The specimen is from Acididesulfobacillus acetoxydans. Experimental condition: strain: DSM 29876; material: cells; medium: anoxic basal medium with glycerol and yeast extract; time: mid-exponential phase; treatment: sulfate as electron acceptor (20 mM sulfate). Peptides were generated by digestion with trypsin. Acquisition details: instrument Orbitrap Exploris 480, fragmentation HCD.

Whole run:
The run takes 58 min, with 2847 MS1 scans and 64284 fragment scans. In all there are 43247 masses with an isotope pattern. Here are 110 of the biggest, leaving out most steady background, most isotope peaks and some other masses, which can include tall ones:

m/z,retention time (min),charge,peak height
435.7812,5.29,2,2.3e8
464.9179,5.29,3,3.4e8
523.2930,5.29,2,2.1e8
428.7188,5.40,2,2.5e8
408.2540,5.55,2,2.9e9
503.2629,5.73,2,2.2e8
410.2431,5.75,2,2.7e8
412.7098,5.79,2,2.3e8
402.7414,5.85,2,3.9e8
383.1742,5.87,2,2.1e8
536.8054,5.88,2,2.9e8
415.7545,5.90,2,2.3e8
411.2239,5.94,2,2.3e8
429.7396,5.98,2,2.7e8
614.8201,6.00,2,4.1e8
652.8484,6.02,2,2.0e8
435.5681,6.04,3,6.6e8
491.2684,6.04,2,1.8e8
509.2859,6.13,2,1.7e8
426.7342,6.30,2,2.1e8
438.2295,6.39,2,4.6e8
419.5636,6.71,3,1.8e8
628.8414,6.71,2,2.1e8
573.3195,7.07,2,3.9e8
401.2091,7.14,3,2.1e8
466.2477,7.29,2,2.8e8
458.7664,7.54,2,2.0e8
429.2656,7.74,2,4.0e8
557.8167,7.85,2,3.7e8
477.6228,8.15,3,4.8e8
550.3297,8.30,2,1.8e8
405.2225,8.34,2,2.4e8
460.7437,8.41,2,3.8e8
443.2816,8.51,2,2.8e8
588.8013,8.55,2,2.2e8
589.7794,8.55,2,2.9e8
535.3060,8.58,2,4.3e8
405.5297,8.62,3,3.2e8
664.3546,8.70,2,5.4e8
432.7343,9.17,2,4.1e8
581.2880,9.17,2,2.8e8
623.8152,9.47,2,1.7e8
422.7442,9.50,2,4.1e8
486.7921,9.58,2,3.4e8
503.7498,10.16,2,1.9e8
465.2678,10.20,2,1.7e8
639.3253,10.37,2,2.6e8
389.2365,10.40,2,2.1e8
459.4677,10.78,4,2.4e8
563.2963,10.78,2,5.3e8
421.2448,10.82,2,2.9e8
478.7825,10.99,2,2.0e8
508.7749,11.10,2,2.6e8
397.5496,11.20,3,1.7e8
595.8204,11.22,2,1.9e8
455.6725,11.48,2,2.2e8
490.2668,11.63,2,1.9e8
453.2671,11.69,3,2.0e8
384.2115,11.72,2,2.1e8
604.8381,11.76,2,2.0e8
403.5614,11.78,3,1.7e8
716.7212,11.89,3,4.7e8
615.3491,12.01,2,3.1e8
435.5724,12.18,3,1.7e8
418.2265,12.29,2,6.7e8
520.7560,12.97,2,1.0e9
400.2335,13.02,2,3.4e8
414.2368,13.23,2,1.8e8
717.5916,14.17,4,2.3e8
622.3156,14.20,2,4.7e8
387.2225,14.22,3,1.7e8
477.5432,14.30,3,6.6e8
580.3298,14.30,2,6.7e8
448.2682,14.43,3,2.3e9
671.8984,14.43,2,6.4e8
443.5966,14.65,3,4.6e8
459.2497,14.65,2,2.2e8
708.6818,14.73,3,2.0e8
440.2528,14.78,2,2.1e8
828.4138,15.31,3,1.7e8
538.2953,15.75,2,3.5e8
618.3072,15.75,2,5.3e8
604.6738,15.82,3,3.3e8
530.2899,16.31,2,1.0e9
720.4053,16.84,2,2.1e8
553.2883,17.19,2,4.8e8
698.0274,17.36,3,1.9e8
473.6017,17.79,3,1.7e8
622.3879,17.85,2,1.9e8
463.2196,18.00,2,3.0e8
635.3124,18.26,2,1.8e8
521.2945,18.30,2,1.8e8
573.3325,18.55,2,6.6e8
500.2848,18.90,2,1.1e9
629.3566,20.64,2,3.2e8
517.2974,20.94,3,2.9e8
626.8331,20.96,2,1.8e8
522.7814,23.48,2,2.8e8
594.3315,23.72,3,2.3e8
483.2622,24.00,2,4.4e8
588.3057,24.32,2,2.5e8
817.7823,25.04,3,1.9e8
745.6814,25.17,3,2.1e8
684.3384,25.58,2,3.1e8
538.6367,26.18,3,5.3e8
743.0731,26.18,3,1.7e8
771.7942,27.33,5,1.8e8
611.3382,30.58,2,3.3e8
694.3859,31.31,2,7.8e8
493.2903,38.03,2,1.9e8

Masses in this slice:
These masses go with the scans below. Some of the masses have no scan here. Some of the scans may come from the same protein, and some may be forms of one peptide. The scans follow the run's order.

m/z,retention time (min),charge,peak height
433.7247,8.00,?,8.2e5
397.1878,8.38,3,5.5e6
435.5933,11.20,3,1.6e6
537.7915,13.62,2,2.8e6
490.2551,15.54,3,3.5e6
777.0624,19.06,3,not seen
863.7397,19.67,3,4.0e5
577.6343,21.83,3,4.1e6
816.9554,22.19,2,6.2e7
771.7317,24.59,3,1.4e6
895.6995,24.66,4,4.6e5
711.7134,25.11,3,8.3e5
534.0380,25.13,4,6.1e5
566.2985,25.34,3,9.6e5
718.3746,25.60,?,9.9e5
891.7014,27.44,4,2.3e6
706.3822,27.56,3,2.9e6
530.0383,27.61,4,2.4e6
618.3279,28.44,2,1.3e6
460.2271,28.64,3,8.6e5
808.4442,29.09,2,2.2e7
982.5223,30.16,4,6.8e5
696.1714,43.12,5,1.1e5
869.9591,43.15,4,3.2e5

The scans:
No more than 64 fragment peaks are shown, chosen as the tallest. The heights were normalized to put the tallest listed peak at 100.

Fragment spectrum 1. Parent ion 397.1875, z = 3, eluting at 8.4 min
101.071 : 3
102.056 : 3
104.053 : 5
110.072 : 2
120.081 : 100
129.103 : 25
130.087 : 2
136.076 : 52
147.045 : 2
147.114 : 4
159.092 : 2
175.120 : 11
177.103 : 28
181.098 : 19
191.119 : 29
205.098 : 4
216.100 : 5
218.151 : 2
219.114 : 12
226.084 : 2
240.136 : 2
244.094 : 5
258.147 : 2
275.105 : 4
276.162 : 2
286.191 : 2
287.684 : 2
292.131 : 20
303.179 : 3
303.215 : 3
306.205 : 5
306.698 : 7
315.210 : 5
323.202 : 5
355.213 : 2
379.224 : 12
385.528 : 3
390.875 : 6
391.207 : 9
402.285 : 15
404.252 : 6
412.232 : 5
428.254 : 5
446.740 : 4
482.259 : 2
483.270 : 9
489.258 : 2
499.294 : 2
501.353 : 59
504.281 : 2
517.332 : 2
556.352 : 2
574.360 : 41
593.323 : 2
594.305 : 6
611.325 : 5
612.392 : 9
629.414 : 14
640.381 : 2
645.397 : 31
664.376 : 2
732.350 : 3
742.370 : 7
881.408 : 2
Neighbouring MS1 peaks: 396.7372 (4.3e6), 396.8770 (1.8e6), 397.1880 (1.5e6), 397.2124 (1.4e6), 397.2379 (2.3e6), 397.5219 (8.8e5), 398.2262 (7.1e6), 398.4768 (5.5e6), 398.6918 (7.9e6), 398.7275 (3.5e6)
Peak assignments:
147.11: y1 +K
218.15: y2 +A
355.21: y3 +H
412.23: y4 +G
483.27: y5 +A
611.33: y6 +Q
742.37: y7 +M
205.10: b2 +GF
129.10: y1-H2O
130.09: y1-NH3
594.31: y6-NH3
177.10: a2
101.07: immonium Q
102.06: immonium E
104.05: immonium M
110.07: immonium H
120.08: immonium F
Possible identities:
  GFNEMQAGHAK: 0.99

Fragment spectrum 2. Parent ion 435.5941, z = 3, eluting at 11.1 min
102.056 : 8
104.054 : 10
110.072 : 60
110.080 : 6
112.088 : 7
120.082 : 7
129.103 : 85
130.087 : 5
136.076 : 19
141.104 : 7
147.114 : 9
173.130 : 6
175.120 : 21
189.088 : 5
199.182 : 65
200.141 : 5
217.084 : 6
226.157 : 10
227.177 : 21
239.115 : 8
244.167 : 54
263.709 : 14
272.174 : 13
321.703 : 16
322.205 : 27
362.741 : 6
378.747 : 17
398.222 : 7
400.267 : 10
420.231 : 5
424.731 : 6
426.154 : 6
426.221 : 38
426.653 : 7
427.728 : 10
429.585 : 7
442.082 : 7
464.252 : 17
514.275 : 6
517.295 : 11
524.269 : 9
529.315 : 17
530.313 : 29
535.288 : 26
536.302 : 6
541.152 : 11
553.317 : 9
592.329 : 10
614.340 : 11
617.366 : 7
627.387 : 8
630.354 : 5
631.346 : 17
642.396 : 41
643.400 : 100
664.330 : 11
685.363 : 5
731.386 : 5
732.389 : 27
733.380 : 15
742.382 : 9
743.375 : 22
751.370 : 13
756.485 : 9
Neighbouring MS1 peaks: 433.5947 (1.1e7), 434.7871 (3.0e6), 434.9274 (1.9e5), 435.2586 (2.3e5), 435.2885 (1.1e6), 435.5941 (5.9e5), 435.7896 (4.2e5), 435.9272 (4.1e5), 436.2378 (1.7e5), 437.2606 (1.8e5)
Peak assignments:
147.11: y1 +K
244.17: y2 +P
464.25: y4 +GY
535.29: y5 +A
664.33: y6 +E
751.37: y7 +S
553.32: y10++ +KLL
617.37: y11++ +K
200.14: b2 +AK
129.10: y1-H2O
130.09: y1-NH3
226.16: y2-H2O
429.59: precursor-H2O+++
102.06: immonium E
136.08: immonium Y
Possible identities:
  AKKLLSEAGYPK: 0.99

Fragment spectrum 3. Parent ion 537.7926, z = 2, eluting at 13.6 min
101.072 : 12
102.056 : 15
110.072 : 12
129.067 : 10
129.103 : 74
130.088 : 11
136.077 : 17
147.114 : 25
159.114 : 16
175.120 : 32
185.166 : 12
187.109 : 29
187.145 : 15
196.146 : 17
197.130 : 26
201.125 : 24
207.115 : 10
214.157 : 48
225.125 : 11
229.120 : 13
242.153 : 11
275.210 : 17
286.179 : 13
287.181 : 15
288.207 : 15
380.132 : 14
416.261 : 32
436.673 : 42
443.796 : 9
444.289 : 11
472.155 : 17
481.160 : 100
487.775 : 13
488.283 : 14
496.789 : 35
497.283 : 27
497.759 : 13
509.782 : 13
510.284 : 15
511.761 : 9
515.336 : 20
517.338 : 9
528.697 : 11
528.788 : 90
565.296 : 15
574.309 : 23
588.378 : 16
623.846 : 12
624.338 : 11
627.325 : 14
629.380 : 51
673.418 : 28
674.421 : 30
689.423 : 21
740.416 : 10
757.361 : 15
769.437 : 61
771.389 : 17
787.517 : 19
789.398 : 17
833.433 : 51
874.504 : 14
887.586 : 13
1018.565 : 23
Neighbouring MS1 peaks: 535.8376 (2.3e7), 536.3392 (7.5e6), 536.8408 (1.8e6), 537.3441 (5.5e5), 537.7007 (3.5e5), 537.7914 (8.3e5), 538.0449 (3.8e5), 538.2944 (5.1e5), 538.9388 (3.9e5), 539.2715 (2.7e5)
Peak assignments:
175.12: y1 +R
288.21: y2 +L
416.26: y3 +Q
515.34: y4 +V
629.38: y5 +N
833.43: y7 +GM[Oxidation]
242.15: b2 +QI
769.44: y7-CH4SO
225.13: b2-NH3
101.07: a1
214.16: a2
528.79: precursor-H2O++
Possible identities:
  QIGM[Oxidation]NVQLR: 0.99
Probable co-eluting peptide: VTKEETTIVEGSGQTAEIKK (4+), giving y1 147.11, b2 201.13, y2 275.21, y4 517.34, y5 588.38, y6 689.42, y8 874.50, y10 1018.57

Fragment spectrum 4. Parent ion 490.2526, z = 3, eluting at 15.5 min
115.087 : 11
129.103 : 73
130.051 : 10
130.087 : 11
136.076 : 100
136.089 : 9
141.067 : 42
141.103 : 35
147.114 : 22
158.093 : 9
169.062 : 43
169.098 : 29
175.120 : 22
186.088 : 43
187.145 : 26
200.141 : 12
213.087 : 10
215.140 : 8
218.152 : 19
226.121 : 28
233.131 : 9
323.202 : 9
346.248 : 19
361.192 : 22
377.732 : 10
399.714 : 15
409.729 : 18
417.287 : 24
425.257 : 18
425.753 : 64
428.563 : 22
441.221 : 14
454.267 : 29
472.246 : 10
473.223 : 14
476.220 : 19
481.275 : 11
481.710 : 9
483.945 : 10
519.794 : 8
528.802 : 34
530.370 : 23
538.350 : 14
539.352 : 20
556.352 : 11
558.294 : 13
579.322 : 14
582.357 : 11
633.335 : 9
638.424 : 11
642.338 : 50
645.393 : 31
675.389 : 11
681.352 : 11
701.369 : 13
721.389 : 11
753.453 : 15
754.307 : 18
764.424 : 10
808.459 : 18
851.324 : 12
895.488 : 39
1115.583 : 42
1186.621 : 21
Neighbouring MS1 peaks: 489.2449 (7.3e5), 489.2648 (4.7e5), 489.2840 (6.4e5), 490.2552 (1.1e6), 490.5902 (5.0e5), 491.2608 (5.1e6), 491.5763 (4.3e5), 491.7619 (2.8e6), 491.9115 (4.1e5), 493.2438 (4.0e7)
Peak assignments:
147.11: y1 +K
218.15: y2 +A
346.25: y3 +K
417.29: y4 +A
530.37: y5 +L
645.39: y6 +D
323.20: y6++
808.46: y7 +Y
895.49: y8 +S
1115.58: y10 +GY
558.29: y10++
1186.62: y11 +A
642.34: y12++ +P
428.56: y12+++
186.09: b2 +AN
129.10: y1-H2O
130.09: y1-NH3
200.14: y2-H2O
633.34: y12-H2O++
169.06: b2-NH3
158.09: a2
226.12: internal PAG
476.22: internal PAGYS
136.08: immonium Y
Possible identities:
  ANPAGYSYDLAKAK: 0.99

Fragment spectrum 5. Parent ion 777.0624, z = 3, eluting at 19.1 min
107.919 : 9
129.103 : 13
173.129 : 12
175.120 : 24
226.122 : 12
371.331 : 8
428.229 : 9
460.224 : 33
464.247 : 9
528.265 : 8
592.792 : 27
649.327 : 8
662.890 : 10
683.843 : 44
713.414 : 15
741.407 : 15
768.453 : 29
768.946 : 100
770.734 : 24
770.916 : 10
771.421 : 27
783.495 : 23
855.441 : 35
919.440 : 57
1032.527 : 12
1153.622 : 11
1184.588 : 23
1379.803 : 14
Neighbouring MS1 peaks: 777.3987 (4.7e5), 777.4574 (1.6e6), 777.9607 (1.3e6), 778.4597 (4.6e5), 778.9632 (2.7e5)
Peak assignments:
919.44: y8
460.22: y8++
1032.53: y9 +L
741.41: b7
528.27: b10++ +EAN
1184.59: b11 +E
592.79: b11++
649.33: b12++ +I
129.10: y1-H2O
855.44: y8-CH4SO
173.13: a2
713.41: a7
Possible identities:
  TVNNRGVEANEILPPNM[Oxidation]PGYK: 0.90

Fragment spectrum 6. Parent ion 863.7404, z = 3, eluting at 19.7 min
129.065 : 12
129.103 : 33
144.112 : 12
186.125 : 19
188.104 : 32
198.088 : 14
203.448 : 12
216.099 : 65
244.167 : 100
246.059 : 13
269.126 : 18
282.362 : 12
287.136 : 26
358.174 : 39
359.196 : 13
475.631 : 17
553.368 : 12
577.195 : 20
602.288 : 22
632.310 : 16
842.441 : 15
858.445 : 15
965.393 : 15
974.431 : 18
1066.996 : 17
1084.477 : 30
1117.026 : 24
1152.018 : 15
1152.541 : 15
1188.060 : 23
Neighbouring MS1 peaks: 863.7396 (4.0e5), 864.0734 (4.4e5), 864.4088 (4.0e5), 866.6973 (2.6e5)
Peak assignments:
244.17: y2 +PK
359.20: y3 +D
602.29: y5 +QD
1084.48: y8 +TYW[Dioxidation]
974.43: y16++
1067.00: y18++ +GK
216.10: b2 +NT
287.14: b3 +A
358.17: b4 +A
129.10: y1-H2O
965.39: y7-H2O
198.09: b2-H2O
269.13: b3-H2O
188.10: a2
186.13: internal GK
577.20: internal W[Dioxidation]QDD
Possible identities:
  NTAAVGKPQM[Oxidation]GGTYLTYW[Dioxidation]QDDPK: 0.35

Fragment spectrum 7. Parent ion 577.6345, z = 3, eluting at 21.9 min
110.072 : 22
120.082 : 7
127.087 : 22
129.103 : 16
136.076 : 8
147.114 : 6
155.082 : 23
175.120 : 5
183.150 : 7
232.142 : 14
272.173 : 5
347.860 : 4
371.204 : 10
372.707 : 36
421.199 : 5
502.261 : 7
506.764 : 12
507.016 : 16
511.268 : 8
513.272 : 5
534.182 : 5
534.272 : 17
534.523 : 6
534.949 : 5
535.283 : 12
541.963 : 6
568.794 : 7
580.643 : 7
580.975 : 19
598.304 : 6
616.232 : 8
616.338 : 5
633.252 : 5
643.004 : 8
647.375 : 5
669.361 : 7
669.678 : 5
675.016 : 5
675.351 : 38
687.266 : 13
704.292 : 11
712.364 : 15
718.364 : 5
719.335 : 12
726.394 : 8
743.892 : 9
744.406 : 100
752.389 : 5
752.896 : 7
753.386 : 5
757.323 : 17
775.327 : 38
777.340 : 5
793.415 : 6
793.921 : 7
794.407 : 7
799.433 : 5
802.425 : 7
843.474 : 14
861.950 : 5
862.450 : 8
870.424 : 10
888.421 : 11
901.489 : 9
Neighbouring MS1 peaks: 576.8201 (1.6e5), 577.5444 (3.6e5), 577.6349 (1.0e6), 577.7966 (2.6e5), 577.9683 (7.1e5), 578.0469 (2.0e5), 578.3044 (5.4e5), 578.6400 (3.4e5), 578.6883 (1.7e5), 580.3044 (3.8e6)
Peak assignments:
147.11: y1 +K
371.20: y3 +HS
534.27: y4 +Y
744.41: y6 +PI
372.71: y6++
843.47: y7 +V
534.95: y14+++
633.25: b5
704.29: b6 +A
775.33: b7 +A
888.42: b8 +I
129.10: y1-H2O
726.39: y6-H2O
793.42: y14-NH3++
616.23: b5-NH3
687.27: b6-NH3
757.32: b7-H2O
511.27: internal PIYH
598.30: internal PIYHS
110.07: immonium H
136.08: immonium Y
793.92: y14-NH3++ 13C
Possible identities:
  QIM[Oxidation]EDAAIVPIYHSK: 0.99

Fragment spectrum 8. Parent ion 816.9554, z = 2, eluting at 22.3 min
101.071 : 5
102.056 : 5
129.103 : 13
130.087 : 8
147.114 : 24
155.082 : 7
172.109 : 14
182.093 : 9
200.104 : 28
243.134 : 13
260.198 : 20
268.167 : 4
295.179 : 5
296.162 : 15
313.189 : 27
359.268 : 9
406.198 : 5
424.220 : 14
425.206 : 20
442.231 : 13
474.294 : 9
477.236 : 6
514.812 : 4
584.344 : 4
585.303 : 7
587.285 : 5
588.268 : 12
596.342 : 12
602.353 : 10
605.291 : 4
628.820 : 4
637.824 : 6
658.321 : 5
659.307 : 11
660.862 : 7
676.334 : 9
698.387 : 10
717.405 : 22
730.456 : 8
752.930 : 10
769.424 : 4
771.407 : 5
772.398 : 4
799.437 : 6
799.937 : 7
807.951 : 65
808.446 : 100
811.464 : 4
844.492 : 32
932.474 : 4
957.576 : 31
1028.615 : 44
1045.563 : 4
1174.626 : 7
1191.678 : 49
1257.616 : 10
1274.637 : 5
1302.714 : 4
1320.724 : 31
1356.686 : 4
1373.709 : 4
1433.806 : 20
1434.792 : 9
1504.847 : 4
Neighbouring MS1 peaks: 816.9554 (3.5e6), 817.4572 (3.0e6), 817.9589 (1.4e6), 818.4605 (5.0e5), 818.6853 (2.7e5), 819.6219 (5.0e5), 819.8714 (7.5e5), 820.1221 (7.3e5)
Peak assignments:
147.11: y1 +K
260.20: y2 +L
359.27: y3 +V
474.29: y4 +D
602.35: y5 +Q
730.46: y6 +K
844.49: y7 +N
957.58: y8 +I
1028.62: y9 +A
514.81: y9++
1191.68: y10 +Y
596.34: y10++
1320.72: y11 +E
660.86: y11++
1433.81: y12 +L
717.41: y12++
1504.85: y13 +A
752.93: y13++
200.10: b2 +QA
313.19: b3 +L
442.23: b4 +E
605.29: b5 +Y
676.33: b6 +A
1274.64: b11
637.82: b11++
1373.71: b12 +V
129.10: y1-H2O
130.09: y1-NH3
584.34: y5-H2O
1302.71: y11-H2O
182.09: b2-H2O
295.18: b3-H2O
296.16: b3-NH3
424.22: b4-H2O
425.21: b4-NH3
587.29: b5-H2O
588.27: b5-NH3
658.32: b6-H2O
659.31: b6-NH3
771.41: b7-H2O
772.40: b7-NH3
1257.62: b11-NH3
628.82: b11-H2O++
1356.69: b12-NH3
101.07: a1
172.11: a2
807.95: precursor-H2O++
808.45: precursor-NH3++
243.13: internal LE
406.20: internal LEY
477.24: internal ALEY
102.06: immonium E
Possible identities:
  QALEYAINKQDVLK: 0.99

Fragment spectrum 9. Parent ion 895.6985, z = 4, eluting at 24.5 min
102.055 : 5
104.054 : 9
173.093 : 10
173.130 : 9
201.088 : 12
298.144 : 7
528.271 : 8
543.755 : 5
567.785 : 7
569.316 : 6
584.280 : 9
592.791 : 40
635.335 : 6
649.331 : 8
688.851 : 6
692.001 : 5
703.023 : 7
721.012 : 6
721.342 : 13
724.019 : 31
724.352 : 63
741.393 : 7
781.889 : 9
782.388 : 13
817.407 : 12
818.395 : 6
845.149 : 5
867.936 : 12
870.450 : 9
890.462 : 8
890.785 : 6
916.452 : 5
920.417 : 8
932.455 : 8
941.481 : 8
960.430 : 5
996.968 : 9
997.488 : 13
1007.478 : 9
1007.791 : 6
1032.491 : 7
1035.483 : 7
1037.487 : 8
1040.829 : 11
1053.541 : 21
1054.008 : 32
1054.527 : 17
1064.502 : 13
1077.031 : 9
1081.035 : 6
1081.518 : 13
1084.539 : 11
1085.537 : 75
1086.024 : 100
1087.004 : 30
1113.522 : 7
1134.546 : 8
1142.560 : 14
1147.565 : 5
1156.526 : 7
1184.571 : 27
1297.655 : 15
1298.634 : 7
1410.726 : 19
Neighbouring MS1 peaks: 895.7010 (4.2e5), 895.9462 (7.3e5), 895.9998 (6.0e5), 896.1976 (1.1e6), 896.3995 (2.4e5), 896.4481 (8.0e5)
Compared with scan 5, this peptide measures about 1250.60 Da heavier. Shared peaks include scan 5's b7, b10++, b11, b11++ and b12++. Shifted by that mass, divided by the ion's charge: scan 5's y8++ to 1085.54 (y20++ here).
Peak assignments:
916.45: y8
1084.54: y10 +PA
1085.54: y20++
724.02: y20+++
741.39: b7
870.45: b8 +E
941.48: b9 +A
528.27: b10++ +N
1184.57: b11 +E
592.79: b11++
1297.66: b12 +I
649.33: b12++
1410.73: b13 +L
298.14: b3-NH3
584.28: b11-NH3++
1147.57: b21-NH3++
173.13: a2
102.06: immonium E
104.05: immonium M
724.35: y20+++ 13C
Possible identities:
  TVNNRGVEANEILPPNM[Oxidation]PGYKANPAGYSYDLAK: 0.90

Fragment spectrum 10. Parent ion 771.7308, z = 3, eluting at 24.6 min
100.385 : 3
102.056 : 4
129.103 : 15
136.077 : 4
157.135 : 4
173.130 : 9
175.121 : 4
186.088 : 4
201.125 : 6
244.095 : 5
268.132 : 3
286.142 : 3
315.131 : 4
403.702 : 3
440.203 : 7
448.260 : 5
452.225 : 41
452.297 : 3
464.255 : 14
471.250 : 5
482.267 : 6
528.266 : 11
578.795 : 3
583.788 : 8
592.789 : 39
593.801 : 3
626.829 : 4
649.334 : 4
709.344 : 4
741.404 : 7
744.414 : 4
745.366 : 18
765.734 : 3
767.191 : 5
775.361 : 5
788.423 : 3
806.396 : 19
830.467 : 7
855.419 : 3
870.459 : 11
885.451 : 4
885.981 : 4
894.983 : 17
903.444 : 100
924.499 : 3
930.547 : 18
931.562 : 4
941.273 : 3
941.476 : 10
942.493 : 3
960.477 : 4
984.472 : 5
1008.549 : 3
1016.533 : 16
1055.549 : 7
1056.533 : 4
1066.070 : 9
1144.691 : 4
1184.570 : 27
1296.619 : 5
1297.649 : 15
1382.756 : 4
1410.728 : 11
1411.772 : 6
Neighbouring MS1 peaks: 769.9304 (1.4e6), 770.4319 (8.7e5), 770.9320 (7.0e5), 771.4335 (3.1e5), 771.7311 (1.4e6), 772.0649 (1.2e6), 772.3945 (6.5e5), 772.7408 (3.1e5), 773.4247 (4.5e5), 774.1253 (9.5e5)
Against scan 5, this peptide measures about 15.99 Da lighter. Shared peaks include scan 5's b7, b10++, b11, b11++ and b12++. Moved by the same mass, divided by the ion's charge: scan 5's y8 to 903.44, y8++ to 452.23, y9 to 1016.53.
Peak assignments:
464.26: y4
709.34: y6 +NM
806.40: y7 +P
403.70: y7++
903.44: y8 +P
452.23: y8++
1016.53: y9 +L
201.13: b2 +TV
741.40: b7
870.46: b8 +E
941.48: b9 +A
471.25: b9++
1055.55: b10 +N
528.27: b10++
1184.57: b11 +E
592.79: b11++
1297.65: b12 +I
649.33: b12++
1410.73: b13 +L
129.10: y1-H2O
583.79: b11-H2O++
173.13: a2
1382.76: a13
765.73: precursor-H2O+++
186.09: internal AN
244.10: internal NE
268.13: internal GVE-H2O
286.14: internal GVE
315.13: internal EAN
440.20: internal PPNM
102.06: immonium E
136.08: immonium Y
Possible identities:
  TVNNRGVEANEILPPNMPGYK: 0.99

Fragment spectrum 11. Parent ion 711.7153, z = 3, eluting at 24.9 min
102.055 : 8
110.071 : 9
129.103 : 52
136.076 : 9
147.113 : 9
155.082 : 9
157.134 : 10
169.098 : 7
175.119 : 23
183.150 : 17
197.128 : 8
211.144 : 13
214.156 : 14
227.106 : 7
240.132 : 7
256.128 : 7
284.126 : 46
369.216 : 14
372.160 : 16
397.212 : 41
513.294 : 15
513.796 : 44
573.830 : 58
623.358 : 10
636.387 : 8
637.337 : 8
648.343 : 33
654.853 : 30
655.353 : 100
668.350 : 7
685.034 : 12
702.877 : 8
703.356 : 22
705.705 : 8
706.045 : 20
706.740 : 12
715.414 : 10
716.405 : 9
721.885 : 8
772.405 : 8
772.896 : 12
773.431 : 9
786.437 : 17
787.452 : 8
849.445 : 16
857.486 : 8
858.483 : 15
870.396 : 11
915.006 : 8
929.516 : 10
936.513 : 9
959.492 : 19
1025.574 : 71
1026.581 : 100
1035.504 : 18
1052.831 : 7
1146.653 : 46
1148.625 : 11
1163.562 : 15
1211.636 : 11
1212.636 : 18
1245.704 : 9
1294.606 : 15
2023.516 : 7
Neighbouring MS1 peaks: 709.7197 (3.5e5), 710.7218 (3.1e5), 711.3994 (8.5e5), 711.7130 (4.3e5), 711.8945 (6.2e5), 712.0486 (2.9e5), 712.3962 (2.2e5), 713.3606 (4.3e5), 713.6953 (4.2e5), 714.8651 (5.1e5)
Against scan 7, this peptide measures about 402.24 Da heavier. Shifted by that mass, divided by the ion's charge: scan 7's y3 to 773.43 (y6 here), y4 to 936.51 (y7 here), y6 to 1146.65 (y9 here), y6++ to 573.83 (y9++ here), y7 to 1245.70 (y10 here).
Peak assignments:
175.12: y1 +R
636.39: y5
773.43: y6 +H
936.51: y7 +Y
1146.65: y9 +PI
573.83: y9++
1245.70: y10 +V
623.36: y10++
715.41: y12++ +AI
372.16: b3-NH3
870.40: b8-H2O
214.16: a2
705.71: precursor-H2O+++
706.05: precursor-NH3+++
102.06: immonium E
110.07: immonium H
136.08: immonium Y
Possible identities:
  QIM[Oxidation]EDAAIVPIYHSKVFR: 0.90
Probable co-eluting peptide: IPGEPAAAAQELVR (2+), giving b2 211.14, b4 397.21, y8 857.49, y10 1025.57, y12 1211.64

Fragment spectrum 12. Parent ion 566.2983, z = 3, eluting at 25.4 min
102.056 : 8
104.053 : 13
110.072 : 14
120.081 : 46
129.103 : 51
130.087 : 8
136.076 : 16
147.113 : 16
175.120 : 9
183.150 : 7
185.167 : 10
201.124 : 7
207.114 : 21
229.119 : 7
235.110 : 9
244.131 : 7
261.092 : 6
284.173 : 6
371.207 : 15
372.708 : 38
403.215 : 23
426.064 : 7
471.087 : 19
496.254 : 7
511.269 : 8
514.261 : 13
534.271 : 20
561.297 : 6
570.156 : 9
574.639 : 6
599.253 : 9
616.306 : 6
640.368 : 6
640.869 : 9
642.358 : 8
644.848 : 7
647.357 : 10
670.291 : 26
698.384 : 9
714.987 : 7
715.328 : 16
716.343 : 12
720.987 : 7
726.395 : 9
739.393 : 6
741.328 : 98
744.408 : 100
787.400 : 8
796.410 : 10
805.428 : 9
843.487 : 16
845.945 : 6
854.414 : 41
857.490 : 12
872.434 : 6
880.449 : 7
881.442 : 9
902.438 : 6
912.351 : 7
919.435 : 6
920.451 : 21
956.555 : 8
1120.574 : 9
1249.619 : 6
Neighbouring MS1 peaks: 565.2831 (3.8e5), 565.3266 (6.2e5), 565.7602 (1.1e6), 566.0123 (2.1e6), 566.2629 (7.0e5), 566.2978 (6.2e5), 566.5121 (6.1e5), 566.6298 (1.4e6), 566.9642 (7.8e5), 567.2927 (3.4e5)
Peak assignments:
147.11: y1 +K
371.21: y3 +HS
534.27: y4 +Y
647.36: y5 +I
744.41: y6 +P
372.71: y6++
956.56: y8 +IV
599.25: b5
670.29: b6 +A
741.33: b7 +A
854.41: b8 +I
129.10: y1-H2O
130.09: y1-NH3
726.40: y6-H2O
261.09: internal ME
511.27: internal PIYH
102.06: immonium E
104.05: immonium M
110.07: immonium H
136.08: immonium Y
Possible identities:
  QIMED[Dehydrated]AAIVPIYHSK: 0.40
  QIME[Dehydrated]DAAIVPIYHSK: 0.30
Too few site-determining ions to place the modification firmly.

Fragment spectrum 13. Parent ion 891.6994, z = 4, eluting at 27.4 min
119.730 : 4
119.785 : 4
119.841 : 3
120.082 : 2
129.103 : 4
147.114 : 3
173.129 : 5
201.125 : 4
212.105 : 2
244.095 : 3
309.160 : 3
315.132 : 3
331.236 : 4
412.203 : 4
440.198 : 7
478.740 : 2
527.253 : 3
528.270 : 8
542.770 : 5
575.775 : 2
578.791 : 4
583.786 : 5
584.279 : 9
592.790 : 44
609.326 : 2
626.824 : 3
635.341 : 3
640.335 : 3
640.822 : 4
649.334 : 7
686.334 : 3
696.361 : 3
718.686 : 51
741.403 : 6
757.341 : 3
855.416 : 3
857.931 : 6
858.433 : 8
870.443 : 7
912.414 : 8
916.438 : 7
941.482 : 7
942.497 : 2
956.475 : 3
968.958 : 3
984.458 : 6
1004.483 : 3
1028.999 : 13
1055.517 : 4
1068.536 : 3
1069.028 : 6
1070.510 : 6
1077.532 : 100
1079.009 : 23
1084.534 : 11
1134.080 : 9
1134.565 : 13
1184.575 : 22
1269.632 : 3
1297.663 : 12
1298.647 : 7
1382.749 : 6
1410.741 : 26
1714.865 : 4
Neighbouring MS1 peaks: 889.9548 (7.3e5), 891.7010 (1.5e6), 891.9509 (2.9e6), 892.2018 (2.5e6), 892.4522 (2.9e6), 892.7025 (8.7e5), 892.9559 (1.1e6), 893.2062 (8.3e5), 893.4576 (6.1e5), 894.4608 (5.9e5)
Relative to scan 9, the neutral mass is about 16.00 Da lighter. Shared peaks include that scan's b10++, b11, b11++, b12, b12++, b13, y8 and y10. Shifted by that mass, divided by the ion's charge: that scan's y20++ to 1077.53, y20+++ to 718.69.
Peak assignments:
147.11: y1 +K
331.24: y3 +LA
609.33: y5 +YD
696.36: y6 +S
916.44: y8 +GY
1084.53: y10 +PA
542.77: y10++
1269.63: y12 +AN
1714.87: y16
857.93: y16++
1029.00: y19++ +PNM
686.33: y19+++
1077.53: y20++ +P
718.69: y20+++
1134.08: y21++ +L
201.13: b2 +TV
741.40: b7
870.44: b8 +E
941.48: b9 +A
1055.52: b10 +N
528.27: b10++
1184.58: b11 +E
592.79: b11++
1297.66: b12 +I
649.33: b12++
1410.74: b13 +L
129.10: y1-H2O
1068.54: y20-H2O++
1069.03: y20-NH3++
583.79: b11-H2O++
584.28: b11-NH3++
640.34: b12-H2O++
640.82: b12-NH3++
173.13: a2
1382.75: a13
212.11: internal PN
244.10: internal NE
309.16: internal PPN
315.13: internal EAN
440.20: internal PPNM
858.43: y16++ 13C
Possible identities:
  TVNNRGVEANEILPPNMPGYKANPAGYSYDLAK: 0.99

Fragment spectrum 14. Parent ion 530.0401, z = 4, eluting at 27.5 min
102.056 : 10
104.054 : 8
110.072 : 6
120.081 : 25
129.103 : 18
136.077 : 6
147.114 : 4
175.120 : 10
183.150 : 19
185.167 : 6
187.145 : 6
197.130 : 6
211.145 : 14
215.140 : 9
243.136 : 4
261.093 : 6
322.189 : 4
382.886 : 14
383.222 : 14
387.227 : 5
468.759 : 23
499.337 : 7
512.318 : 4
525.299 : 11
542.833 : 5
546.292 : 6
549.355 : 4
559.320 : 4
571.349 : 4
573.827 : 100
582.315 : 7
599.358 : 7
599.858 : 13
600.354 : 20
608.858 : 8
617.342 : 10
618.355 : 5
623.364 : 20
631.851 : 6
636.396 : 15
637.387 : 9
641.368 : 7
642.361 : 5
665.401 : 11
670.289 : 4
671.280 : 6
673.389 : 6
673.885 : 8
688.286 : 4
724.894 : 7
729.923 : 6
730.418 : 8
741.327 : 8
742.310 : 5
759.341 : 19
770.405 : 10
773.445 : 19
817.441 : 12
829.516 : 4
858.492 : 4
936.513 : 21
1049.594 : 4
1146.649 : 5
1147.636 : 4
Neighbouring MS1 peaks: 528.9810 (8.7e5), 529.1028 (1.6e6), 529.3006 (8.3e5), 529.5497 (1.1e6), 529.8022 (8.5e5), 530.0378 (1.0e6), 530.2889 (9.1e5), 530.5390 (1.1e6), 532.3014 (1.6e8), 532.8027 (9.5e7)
Against scan 11, this peptide measures about 15.99 Da lighter. Recurring here: scan 11's y1, y5, y6, y7, y9, y9++ and y10++.
Peak assignments:
175.12: y1 +R
322.19: y2 +F
549.36: y4 +KV
636.40: y5 +S
773.45: y6 +H
387.23: y6++
936.51: y7 +Y
468.76: y7++
1049.59: y8 +I
525.30: y8++
1146.65: y9 +P
573.83: y9++
382.89: y9+++
623.36: y10++ +V
582.32: y15+++
759.34: b7
670.29: b6-H2O
671.28: b6-NH3
741.33: b7-H2O
742.31: b7-NH3
183.15: internal PI-CO
197.13: internal VP
211.15: internal PI
261.09: internal ME
102.06: immonium E
104.05: immonium M
110.07: immonium H
120.08: immonium F
136.08: immonium Y
383.22: y9+++ 13C
Possible identities:
  QIMEDAAIVPIYHSKVFR: 0.99

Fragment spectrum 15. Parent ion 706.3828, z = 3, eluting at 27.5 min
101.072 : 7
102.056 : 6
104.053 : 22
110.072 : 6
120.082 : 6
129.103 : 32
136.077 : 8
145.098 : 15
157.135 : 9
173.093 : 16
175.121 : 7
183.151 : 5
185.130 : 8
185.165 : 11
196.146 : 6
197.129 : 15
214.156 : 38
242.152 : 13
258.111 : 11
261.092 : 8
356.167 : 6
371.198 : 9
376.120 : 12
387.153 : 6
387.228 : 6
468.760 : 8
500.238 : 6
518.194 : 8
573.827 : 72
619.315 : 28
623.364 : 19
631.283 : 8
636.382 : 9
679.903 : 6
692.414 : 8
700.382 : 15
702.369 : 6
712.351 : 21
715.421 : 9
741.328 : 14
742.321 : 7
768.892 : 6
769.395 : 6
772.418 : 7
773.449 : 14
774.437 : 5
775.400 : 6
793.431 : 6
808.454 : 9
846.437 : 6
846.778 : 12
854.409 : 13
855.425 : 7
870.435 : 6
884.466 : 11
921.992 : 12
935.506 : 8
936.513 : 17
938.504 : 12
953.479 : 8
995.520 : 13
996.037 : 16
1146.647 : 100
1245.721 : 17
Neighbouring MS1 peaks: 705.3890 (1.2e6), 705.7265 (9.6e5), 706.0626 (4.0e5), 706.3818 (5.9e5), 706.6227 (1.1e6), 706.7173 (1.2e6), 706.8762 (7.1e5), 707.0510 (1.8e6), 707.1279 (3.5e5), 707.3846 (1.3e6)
Same neutral mass as scan 14, in a different charge state and at about the same time. Recurring here: scan 14's y5, y6, y6++, y7, y7++, y9, y9++ and y10++.
Peak assignments:
175.12: y1 +R
636.38: y5
773.45: y6 +H
387.23: y6++
936.51: y7 +Y
468.76: y7++
1146.65: y9 +PI
573.83: y9++
1245.72: y10 +V
623.36: y10++
679.90: y11++ +I
715.42: y12++ +A
808.45: y14++ +DA
938.50: y16++ +ME
242.15: b2 +QI
356.17: b3-NH3
741.33: b7-H2O
742.32: b7-NH3
854.41: b8-H2O
953.48: b9-H2O
101.07: a1
214.16: a2
700.38: precursor-H2O+++
157.14: internal AI-CO
185.13: internal AI
197.13: internal VP
258.11: internal DAA
261.09: internal ME
371.20: internal DAAI
376.12: internal MED
387.15: internal EDAA
102.06: immonium E
104.05: immonium M
110.07: immonium H
120.08: immonium F
136.08: immonium Y
Possible identities:
  QIMEDAAIVPIYHSKVFR: 0.99

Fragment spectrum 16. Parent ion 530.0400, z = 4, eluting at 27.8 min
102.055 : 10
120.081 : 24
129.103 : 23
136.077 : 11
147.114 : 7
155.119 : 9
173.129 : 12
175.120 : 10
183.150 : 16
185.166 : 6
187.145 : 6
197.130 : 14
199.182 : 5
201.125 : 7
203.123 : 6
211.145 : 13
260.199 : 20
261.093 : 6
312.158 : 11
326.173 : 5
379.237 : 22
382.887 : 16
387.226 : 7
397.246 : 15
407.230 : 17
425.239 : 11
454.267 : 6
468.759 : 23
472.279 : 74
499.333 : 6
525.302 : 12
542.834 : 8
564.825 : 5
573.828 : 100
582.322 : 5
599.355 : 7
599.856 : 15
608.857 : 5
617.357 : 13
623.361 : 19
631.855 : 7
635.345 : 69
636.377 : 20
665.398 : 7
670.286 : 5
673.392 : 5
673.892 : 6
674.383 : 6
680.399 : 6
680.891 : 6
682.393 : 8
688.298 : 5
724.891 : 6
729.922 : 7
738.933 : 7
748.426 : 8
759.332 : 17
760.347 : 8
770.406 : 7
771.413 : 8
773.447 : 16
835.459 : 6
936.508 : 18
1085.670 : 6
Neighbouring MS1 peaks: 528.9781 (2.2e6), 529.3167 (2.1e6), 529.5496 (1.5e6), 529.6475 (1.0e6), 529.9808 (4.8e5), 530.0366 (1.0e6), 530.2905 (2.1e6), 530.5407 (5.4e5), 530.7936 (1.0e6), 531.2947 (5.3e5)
Same precursor as scan 14 and at about the same time. Shared peaks include that scan's y6++, y7, y7++, y8++, y9++, y9+++, y10++ and y15+++.
Peak assignments:
175.12: y1 +R
773.45: y6
387.23: y6++
936.51: y7 +Y
468.76: y7++
525.30: y8++ +I
573.83: y9++ +P
382.89: y9+++
623.36: y10++ +V
582.32: y15+++
688.30: b6
759.33: b7 +A
564.83: y9-H2O++
670.29: b6-H2O
102.06: immonium E
120.08: immonium F
136.08: immonium Y
Possible identities:
  QIMEDAAIVPIYHSKVFR: 0.99

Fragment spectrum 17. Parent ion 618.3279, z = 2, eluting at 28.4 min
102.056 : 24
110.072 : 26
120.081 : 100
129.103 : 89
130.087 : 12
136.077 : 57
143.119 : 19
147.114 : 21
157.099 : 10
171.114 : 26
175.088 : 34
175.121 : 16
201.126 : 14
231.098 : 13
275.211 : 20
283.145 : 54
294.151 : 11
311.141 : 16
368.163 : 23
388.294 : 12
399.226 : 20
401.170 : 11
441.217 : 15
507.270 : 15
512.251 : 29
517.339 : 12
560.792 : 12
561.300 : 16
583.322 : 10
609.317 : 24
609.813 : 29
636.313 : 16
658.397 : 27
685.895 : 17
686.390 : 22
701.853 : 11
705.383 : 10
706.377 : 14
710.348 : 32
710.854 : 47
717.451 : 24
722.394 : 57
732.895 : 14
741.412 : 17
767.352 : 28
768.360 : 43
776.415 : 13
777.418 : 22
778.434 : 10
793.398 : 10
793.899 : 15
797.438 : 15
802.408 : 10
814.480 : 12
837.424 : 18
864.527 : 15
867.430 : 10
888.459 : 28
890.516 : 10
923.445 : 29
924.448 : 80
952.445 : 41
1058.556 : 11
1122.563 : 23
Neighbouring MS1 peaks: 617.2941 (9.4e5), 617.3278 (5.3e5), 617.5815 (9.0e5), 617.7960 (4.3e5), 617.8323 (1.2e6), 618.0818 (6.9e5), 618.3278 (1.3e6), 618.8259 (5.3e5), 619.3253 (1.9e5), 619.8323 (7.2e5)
Peak assignments:
147.11: y1 +K
294.15: y2 +M[Oxidation]
441.22: y3 +F
512.25: y4 +A
722.39: y6 +PI
837.42: y7 +D
952.45: y8 +D
1122.56: y10 +GI
171.11: b2 +LG
399.23: b4 +ID
129.10: y1-H2O
130.09: y1-NH3
658.40: y6-CH4SO
1058.56: y10-CH4SO
706.38: b7-H2O
777.42: b8-H2O
143.12: a2
609.32: precursor-H2O++
609.81: precursor-NH3++
401.17: internal GIDD
120.08: immonium F
Possible identities:
  LGIDDPIAFM[Oxidation]K: 0.99
Probable co-eluting peptide: FYGVMEGQFR (2+), giving y1 175.12, b2 311.14, b3 368.16, y4 507.27, y5 636.31, y6 767.35, y8 923.45

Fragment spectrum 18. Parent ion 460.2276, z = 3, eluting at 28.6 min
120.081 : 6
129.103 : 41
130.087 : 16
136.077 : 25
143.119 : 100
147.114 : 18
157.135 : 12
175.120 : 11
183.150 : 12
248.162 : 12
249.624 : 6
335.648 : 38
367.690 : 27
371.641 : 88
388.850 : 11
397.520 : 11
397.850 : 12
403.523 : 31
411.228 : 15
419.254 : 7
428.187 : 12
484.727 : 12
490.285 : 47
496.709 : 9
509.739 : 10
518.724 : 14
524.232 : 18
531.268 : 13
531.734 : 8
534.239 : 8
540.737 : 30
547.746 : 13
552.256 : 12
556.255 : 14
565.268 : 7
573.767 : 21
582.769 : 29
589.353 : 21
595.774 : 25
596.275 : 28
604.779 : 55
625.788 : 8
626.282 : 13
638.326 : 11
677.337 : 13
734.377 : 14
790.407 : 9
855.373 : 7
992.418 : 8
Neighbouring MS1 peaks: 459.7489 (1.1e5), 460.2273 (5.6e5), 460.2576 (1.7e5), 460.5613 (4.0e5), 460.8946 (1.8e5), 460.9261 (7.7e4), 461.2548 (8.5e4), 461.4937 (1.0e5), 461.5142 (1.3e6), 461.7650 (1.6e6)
Peak assignments:
147.11: y1 +K
248.16: y2 +T
411.23: y3 +Y
556.26: y9++
604.78: y10++ +P
855.37: b8
129.10: y1-H2O
130.09: y1-NH3
547.75: y9-NH3++
595.77: y10-H2O++
596.28: y10-NH3++
143.12: a2
136.08: immonium Y
Possible identities:
  GLPGTYDLIYTK with a potassium ion in place of a proton (+37.956 Da); the site is not settled: 0.90

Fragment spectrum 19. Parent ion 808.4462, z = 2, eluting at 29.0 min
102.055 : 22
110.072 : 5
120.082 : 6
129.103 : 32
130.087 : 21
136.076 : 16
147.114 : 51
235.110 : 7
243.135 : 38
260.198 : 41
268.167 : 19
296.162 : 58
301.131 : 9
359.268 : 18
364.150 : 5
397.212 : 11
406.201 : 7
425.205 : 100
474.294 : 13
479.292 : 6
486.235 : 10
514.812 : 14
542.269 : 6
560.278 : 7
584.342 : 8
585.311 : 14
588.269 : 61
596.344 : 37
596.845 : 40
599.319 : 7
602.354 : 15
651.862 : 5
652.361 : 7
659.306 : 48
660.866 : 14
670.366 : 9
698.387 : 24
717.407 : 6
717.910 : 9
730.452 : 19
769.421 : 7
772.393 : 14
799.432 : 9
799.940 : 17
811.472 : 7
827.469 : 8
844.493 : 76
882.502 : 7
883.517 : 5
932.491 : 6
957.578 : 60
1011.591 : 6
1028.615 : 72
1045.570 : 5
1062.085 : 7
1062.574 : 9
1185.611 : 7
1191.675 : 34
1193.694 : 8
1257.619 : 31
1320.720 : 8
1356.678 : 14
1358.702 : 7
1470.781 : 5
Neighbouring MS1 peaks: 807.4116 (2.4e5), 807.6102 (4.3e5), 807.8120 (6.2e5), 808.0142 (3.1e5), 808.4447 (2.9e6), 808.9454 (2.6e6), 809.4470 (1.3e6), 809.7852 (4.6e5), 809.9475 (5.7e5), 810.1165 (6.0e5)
Compared with scan 8, the neutral mass is about 17.02 Da lighter. The peaks in common include that scan's y8, y9, y9++, y10, y10++, y11, y11++ and y12++. Moved by the same mass: scan 8's b3 to 296.16, b4 to 425.21, b5 to 588.27, b6 to 659.31, b11 to 1257.62.
Peak assignments:
147.11: y1 +K
260.20: y2 +L
359.27: y3 +V
474.29: y4 +D
602.35: y5 +Q
730.45: y6 +K
844.49: y7 +N
957.58: y8 +I
479.29: y8++
1028.62: y9 +A
514.81: y9++
1191.68: y10 +Y
596.34: y10++
1320.72: y11 +E
660.87: y11++
717.41: y12++ +L
296.16: b3 +[Gln->pyro-Glu]-QAL
425.21: b4 +E
588.27: b5 +Y
659.31: b6 +A
772.39: b7 +I
1257.62: b11
1356.68: b12 +V
129.10: y1-H2O
130.09: y1-NH3
584.34: y5-H2O
827.47: y7-NH3
1011.59: y9-NH3
651.86: y11-H2O++
268.17: a3
397.21: a4
560.28: a5
799.43: precursor-H2O++
235.11: internal YA
243.14: internal LE
364.15: internal EYA
406.20: internal LEY
486.24: internal NKQD
102.06: immonium E
136.08: immonium Y
596.85: y10++ 13C
652.36: y11-H2O++ 13C
717.91: y12++ 13C
Possible identities:
  [Gln->pyro-Glu]-QALEYAINKQDVLK: 0.99

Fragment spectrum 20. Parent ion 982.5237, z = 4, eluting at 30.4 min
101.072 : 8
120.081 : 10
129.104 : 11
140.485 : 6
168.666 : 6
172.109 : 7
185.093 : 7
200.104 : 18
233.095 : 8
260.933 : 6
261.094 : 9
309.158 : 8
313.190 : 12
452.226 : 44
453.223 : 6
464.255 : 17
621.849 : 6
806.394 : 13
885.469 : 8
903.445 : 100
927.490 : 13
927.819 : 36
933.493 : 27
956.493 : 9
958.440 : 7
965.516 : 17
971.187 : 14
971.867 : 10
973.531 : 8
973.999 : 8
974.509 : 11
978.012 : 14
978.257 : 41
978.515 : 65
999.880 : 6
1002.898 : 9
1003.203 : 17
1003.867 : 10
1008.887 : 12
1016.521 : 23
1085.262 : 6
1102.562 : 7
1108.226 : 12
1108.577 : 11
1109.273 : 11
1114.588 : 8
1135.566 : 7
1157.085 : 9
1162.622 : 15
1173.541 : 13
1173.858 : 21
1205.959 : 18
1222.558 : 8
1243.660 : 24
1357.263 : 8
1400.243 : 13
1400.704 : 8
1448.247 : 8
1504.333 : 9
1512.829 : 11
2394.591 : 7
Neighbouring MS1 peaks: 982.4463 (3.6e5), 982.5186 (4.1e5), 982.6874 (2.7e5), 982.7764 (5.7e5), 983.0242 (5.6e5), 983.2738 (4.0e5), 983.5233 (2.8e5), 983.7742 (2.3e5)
Compared with scan 10, this peptide measures about 1613.90 Da heavier. Shared peaks include scan 10's y4, y7, y8, y8++ and y9.
Peak assignments:
464.26: y4
806.39: y7 +PNM
903.45: y8 +P
452.23: y8++
1016.52: y9 +L
1157.09: y21++
1162.62: y31+++
200.10: b2 +QA
313.19: b3 +L
933.49: b25+++
971.19: b26+++ +I
1512.83: b27++ +L
1008.89: b27+++
129.10: y1-H2O
101.07: a1
172.11: a2
978.01: precursor-H2O++++
978.26: precursor-NH3++++
309.16: internal PPN
978.52: precursor-NH3++++ 13C
Possible identities:
  QALEYAINKQDVLKTVNNRGVEANEILPPNMPGYK: 0.90

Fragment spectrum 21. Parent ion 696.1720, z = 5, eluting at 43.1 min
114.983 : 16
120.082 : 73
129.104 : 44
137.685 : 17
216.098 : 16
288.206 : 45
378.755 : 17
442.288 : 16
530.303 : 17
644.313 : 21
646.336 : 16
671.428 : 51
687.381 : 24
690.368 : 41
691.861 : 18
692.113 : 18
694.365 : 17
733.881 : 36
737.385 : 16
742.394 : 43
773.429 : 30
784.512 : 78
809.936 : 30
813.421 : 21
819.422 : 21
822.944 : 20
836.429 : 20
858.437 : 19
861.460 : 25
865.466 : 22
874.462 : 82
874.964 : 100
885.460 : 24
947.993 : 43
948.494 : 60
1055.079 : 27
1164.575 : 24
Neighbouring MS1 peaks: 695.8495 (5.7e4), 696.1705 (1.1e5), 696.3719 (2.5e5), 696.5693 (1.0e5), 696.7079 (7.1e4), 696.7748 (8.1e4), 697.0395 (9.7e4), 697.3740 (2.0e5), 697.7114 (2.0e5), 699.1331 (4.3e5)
Peak assignments:
288.21: y2 +IR
742.39: y13++
865.47: y15++ +FV
690.37: b11++
809.94: b14++ +PAA
874.46: b15++ +E
947.99: b16++ +F
813.42: y7-NH3
733.88: y13-NH3++
858.44: b7-H2O
120.08: immonium F
874.96: b15++ 13C
948.49: b16++ 13C
Possible identities:
  FKDKELDFSRIPAAEFVNTINNPAMKPDIR: 0.60

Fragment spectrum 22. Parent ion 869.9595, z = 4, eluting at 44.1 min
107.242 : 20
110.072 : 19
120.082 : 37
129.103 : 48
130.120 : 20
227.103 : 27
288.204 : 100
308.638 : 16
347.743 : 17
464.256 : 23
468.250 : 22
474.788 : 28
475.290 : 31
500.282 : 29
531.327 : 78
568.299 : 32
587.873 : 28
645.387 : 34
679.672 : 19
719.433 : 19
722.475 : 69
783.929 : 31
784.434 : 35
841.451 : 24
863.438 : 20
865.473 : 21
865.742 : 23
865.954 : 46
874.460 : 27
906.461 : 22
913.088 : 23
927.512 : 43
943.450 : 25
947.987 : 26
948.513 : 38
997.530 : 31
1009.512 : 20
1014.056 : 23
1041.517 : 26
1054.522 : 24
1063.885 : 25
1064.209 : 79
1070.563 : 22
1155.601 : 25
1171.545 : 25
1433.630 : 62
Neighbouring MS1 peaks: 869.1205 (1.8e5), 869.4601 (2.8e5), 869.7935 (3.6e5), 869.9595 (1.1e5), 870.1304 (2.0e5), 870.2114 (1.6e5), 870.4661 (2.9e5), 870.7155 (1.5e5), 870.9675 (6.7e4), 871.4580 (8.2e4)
Peak assignments:
288.20: y2 +IR
500.28: y4 +PD
927.51: y8
464.26: y8++
1155.60: y10 +NN
865.47: y15++
874.46: b15++
947.99: b16++ +F
997.53: b17++ +V
1063.89: b28+++
865.95: b15-NH3++
120.08: immonium F
Possible identities:
  FKDKELDFSRIPAAEFVNTINNPAMKPDIR: 0.60

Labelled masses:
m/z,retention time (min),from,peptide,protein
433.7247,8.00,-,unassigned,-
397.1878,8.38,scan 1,GFNEMQAGHAK,Periplasmic oligopeptide-binding protein (A0A8S0WWL1)
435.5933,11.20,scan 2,AKKLLSEAGYPK,Periplasmic oligopeptide-binding protein (A0A8S0WWL1)
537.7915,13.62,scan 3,QIGM[Oxidation]NVQLR,Periplasmic oligopeptide-binding protein (A0A8S0WWL1)
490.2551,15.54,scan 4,ANPAGYSYDLAKAK,Periplasmic oligopeptide-binding protein (A0A8S0WWL1)
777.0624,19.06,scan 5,TVNNRGVEANEILPPNM[Oxidation]PGYK,Periplasmic oligopeptide-binding protein (A0A8S0WWL1)
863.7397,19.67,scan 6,NTAAVGKPQM[Oxidation]GGTYLTYW[Dioxidation]QDDPK (only a guess),"Periplasmic oligopeptide-binding protein (A0A8S0WWL1), if the peptide is right"
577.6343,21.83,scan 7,QIM[Oxidation]EDAAIVPIYHSK,Periplasmic oligopeptide-binding protein (A0A8S0WWL1)
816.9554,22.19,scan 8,QALEYAINKQDVLK,Periplasmic oligopeptide-binding protein (A0A8S0WWL1)
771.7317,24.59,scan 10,TVNNRGVEANEILPPNMPGYK,Periplasmic oligopeptide-binding protein (A0A8S0WWL1)
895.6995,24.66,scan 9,TVNNRGVEANEILPPNM[Oxidation]PGYKANPAGYSYDLAK,Periplasmic oligopeptide-binding protein (A0A8S0WWL1)
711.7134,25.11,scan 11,QIM[Oxidation]EDAAIVPIYHSKVFR,Periplasmic oligopeptide-binding protein (A0A8S0WWL1)
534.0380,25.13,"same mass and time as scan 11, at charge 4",QIM[Oxidation]EDAAIVPIYHSKVFR,Periplasmic oligopeptide-binding protein (A0A8S0WWL1)
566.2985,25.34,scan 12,QIMED[Dehydrated]AAIVPIYHSK (only a guess),"Periplasmic oligopeptide-binding protein (A0A8S0WWL1), if the peptide is right"
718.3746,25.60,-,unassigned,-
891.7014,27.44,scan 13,TVNNRGVEANEILPPNMPGYKANPAGYSYDLAK,Periplasmic oligopeptide-binding protein (A0A8S0WWL1)
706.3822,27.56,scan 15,QIMEDAAIVPIYHSKVFR,Periplasmic oligopeptide-binding protein (A0A8S0WWL1)
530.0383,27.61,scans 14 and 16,QIMEDAAIVPIYHSKVFR,Periplasmic oligopeptide-binding protein (A0A8S0WWL1)
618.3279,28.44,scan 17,LGIDDPIAFM[Oxidation]K,Periplasmic oligopeptide-binding protein (A0A8S0WWL1)
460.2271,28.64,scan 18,GLPGTYDLIYTK + a potassium ion in place of a proton (+37.956 Da) (site open),Periplasmic oligopeptide-binding protein (A0A8S0WWL1)
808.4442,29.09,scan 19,[Gln->pyro-Glu]-QALEYAINKQDVLK,Periplasmic oligopeptide-binding protein (A0A8S0WWL1)
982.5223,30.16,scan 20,QALEYAINKQDVLKTVNNRGVEANEILPPNMPGYK,Periplasmic oligopeptide-binding protein (A0A8S0WWL1)
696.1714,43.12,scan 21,FKDKELDFSRIPAAEFVNTINNPAMKPDIR (uncertain),"Periplasmic oligopeptide-binding protein (A0A8S0WWL1), if the peptide is right"
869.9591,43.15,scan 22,FKDKELDFSRIPAAEFVNTINNPAMKPDIR (uncertain),"Periplasmic oligopeptide-binding protein (A0A8S0WWL1), if the peptide is right"

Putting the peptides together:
- Scans 1, 2, 3, 4, 5, 7, 8, 9, 10, 11, 13, 14, 15, 16, 17, 18, 19 and 20: 12 peptides of Periplasmic oligopeptide-binding protein (DEACI_1014, A0A8S0WWL1). These scans cover residues 162-172, 274-284, 340-410, 427-435 and 517-534 of its 569 residues. Scans 6, 12, 21 and 22 may belong here too.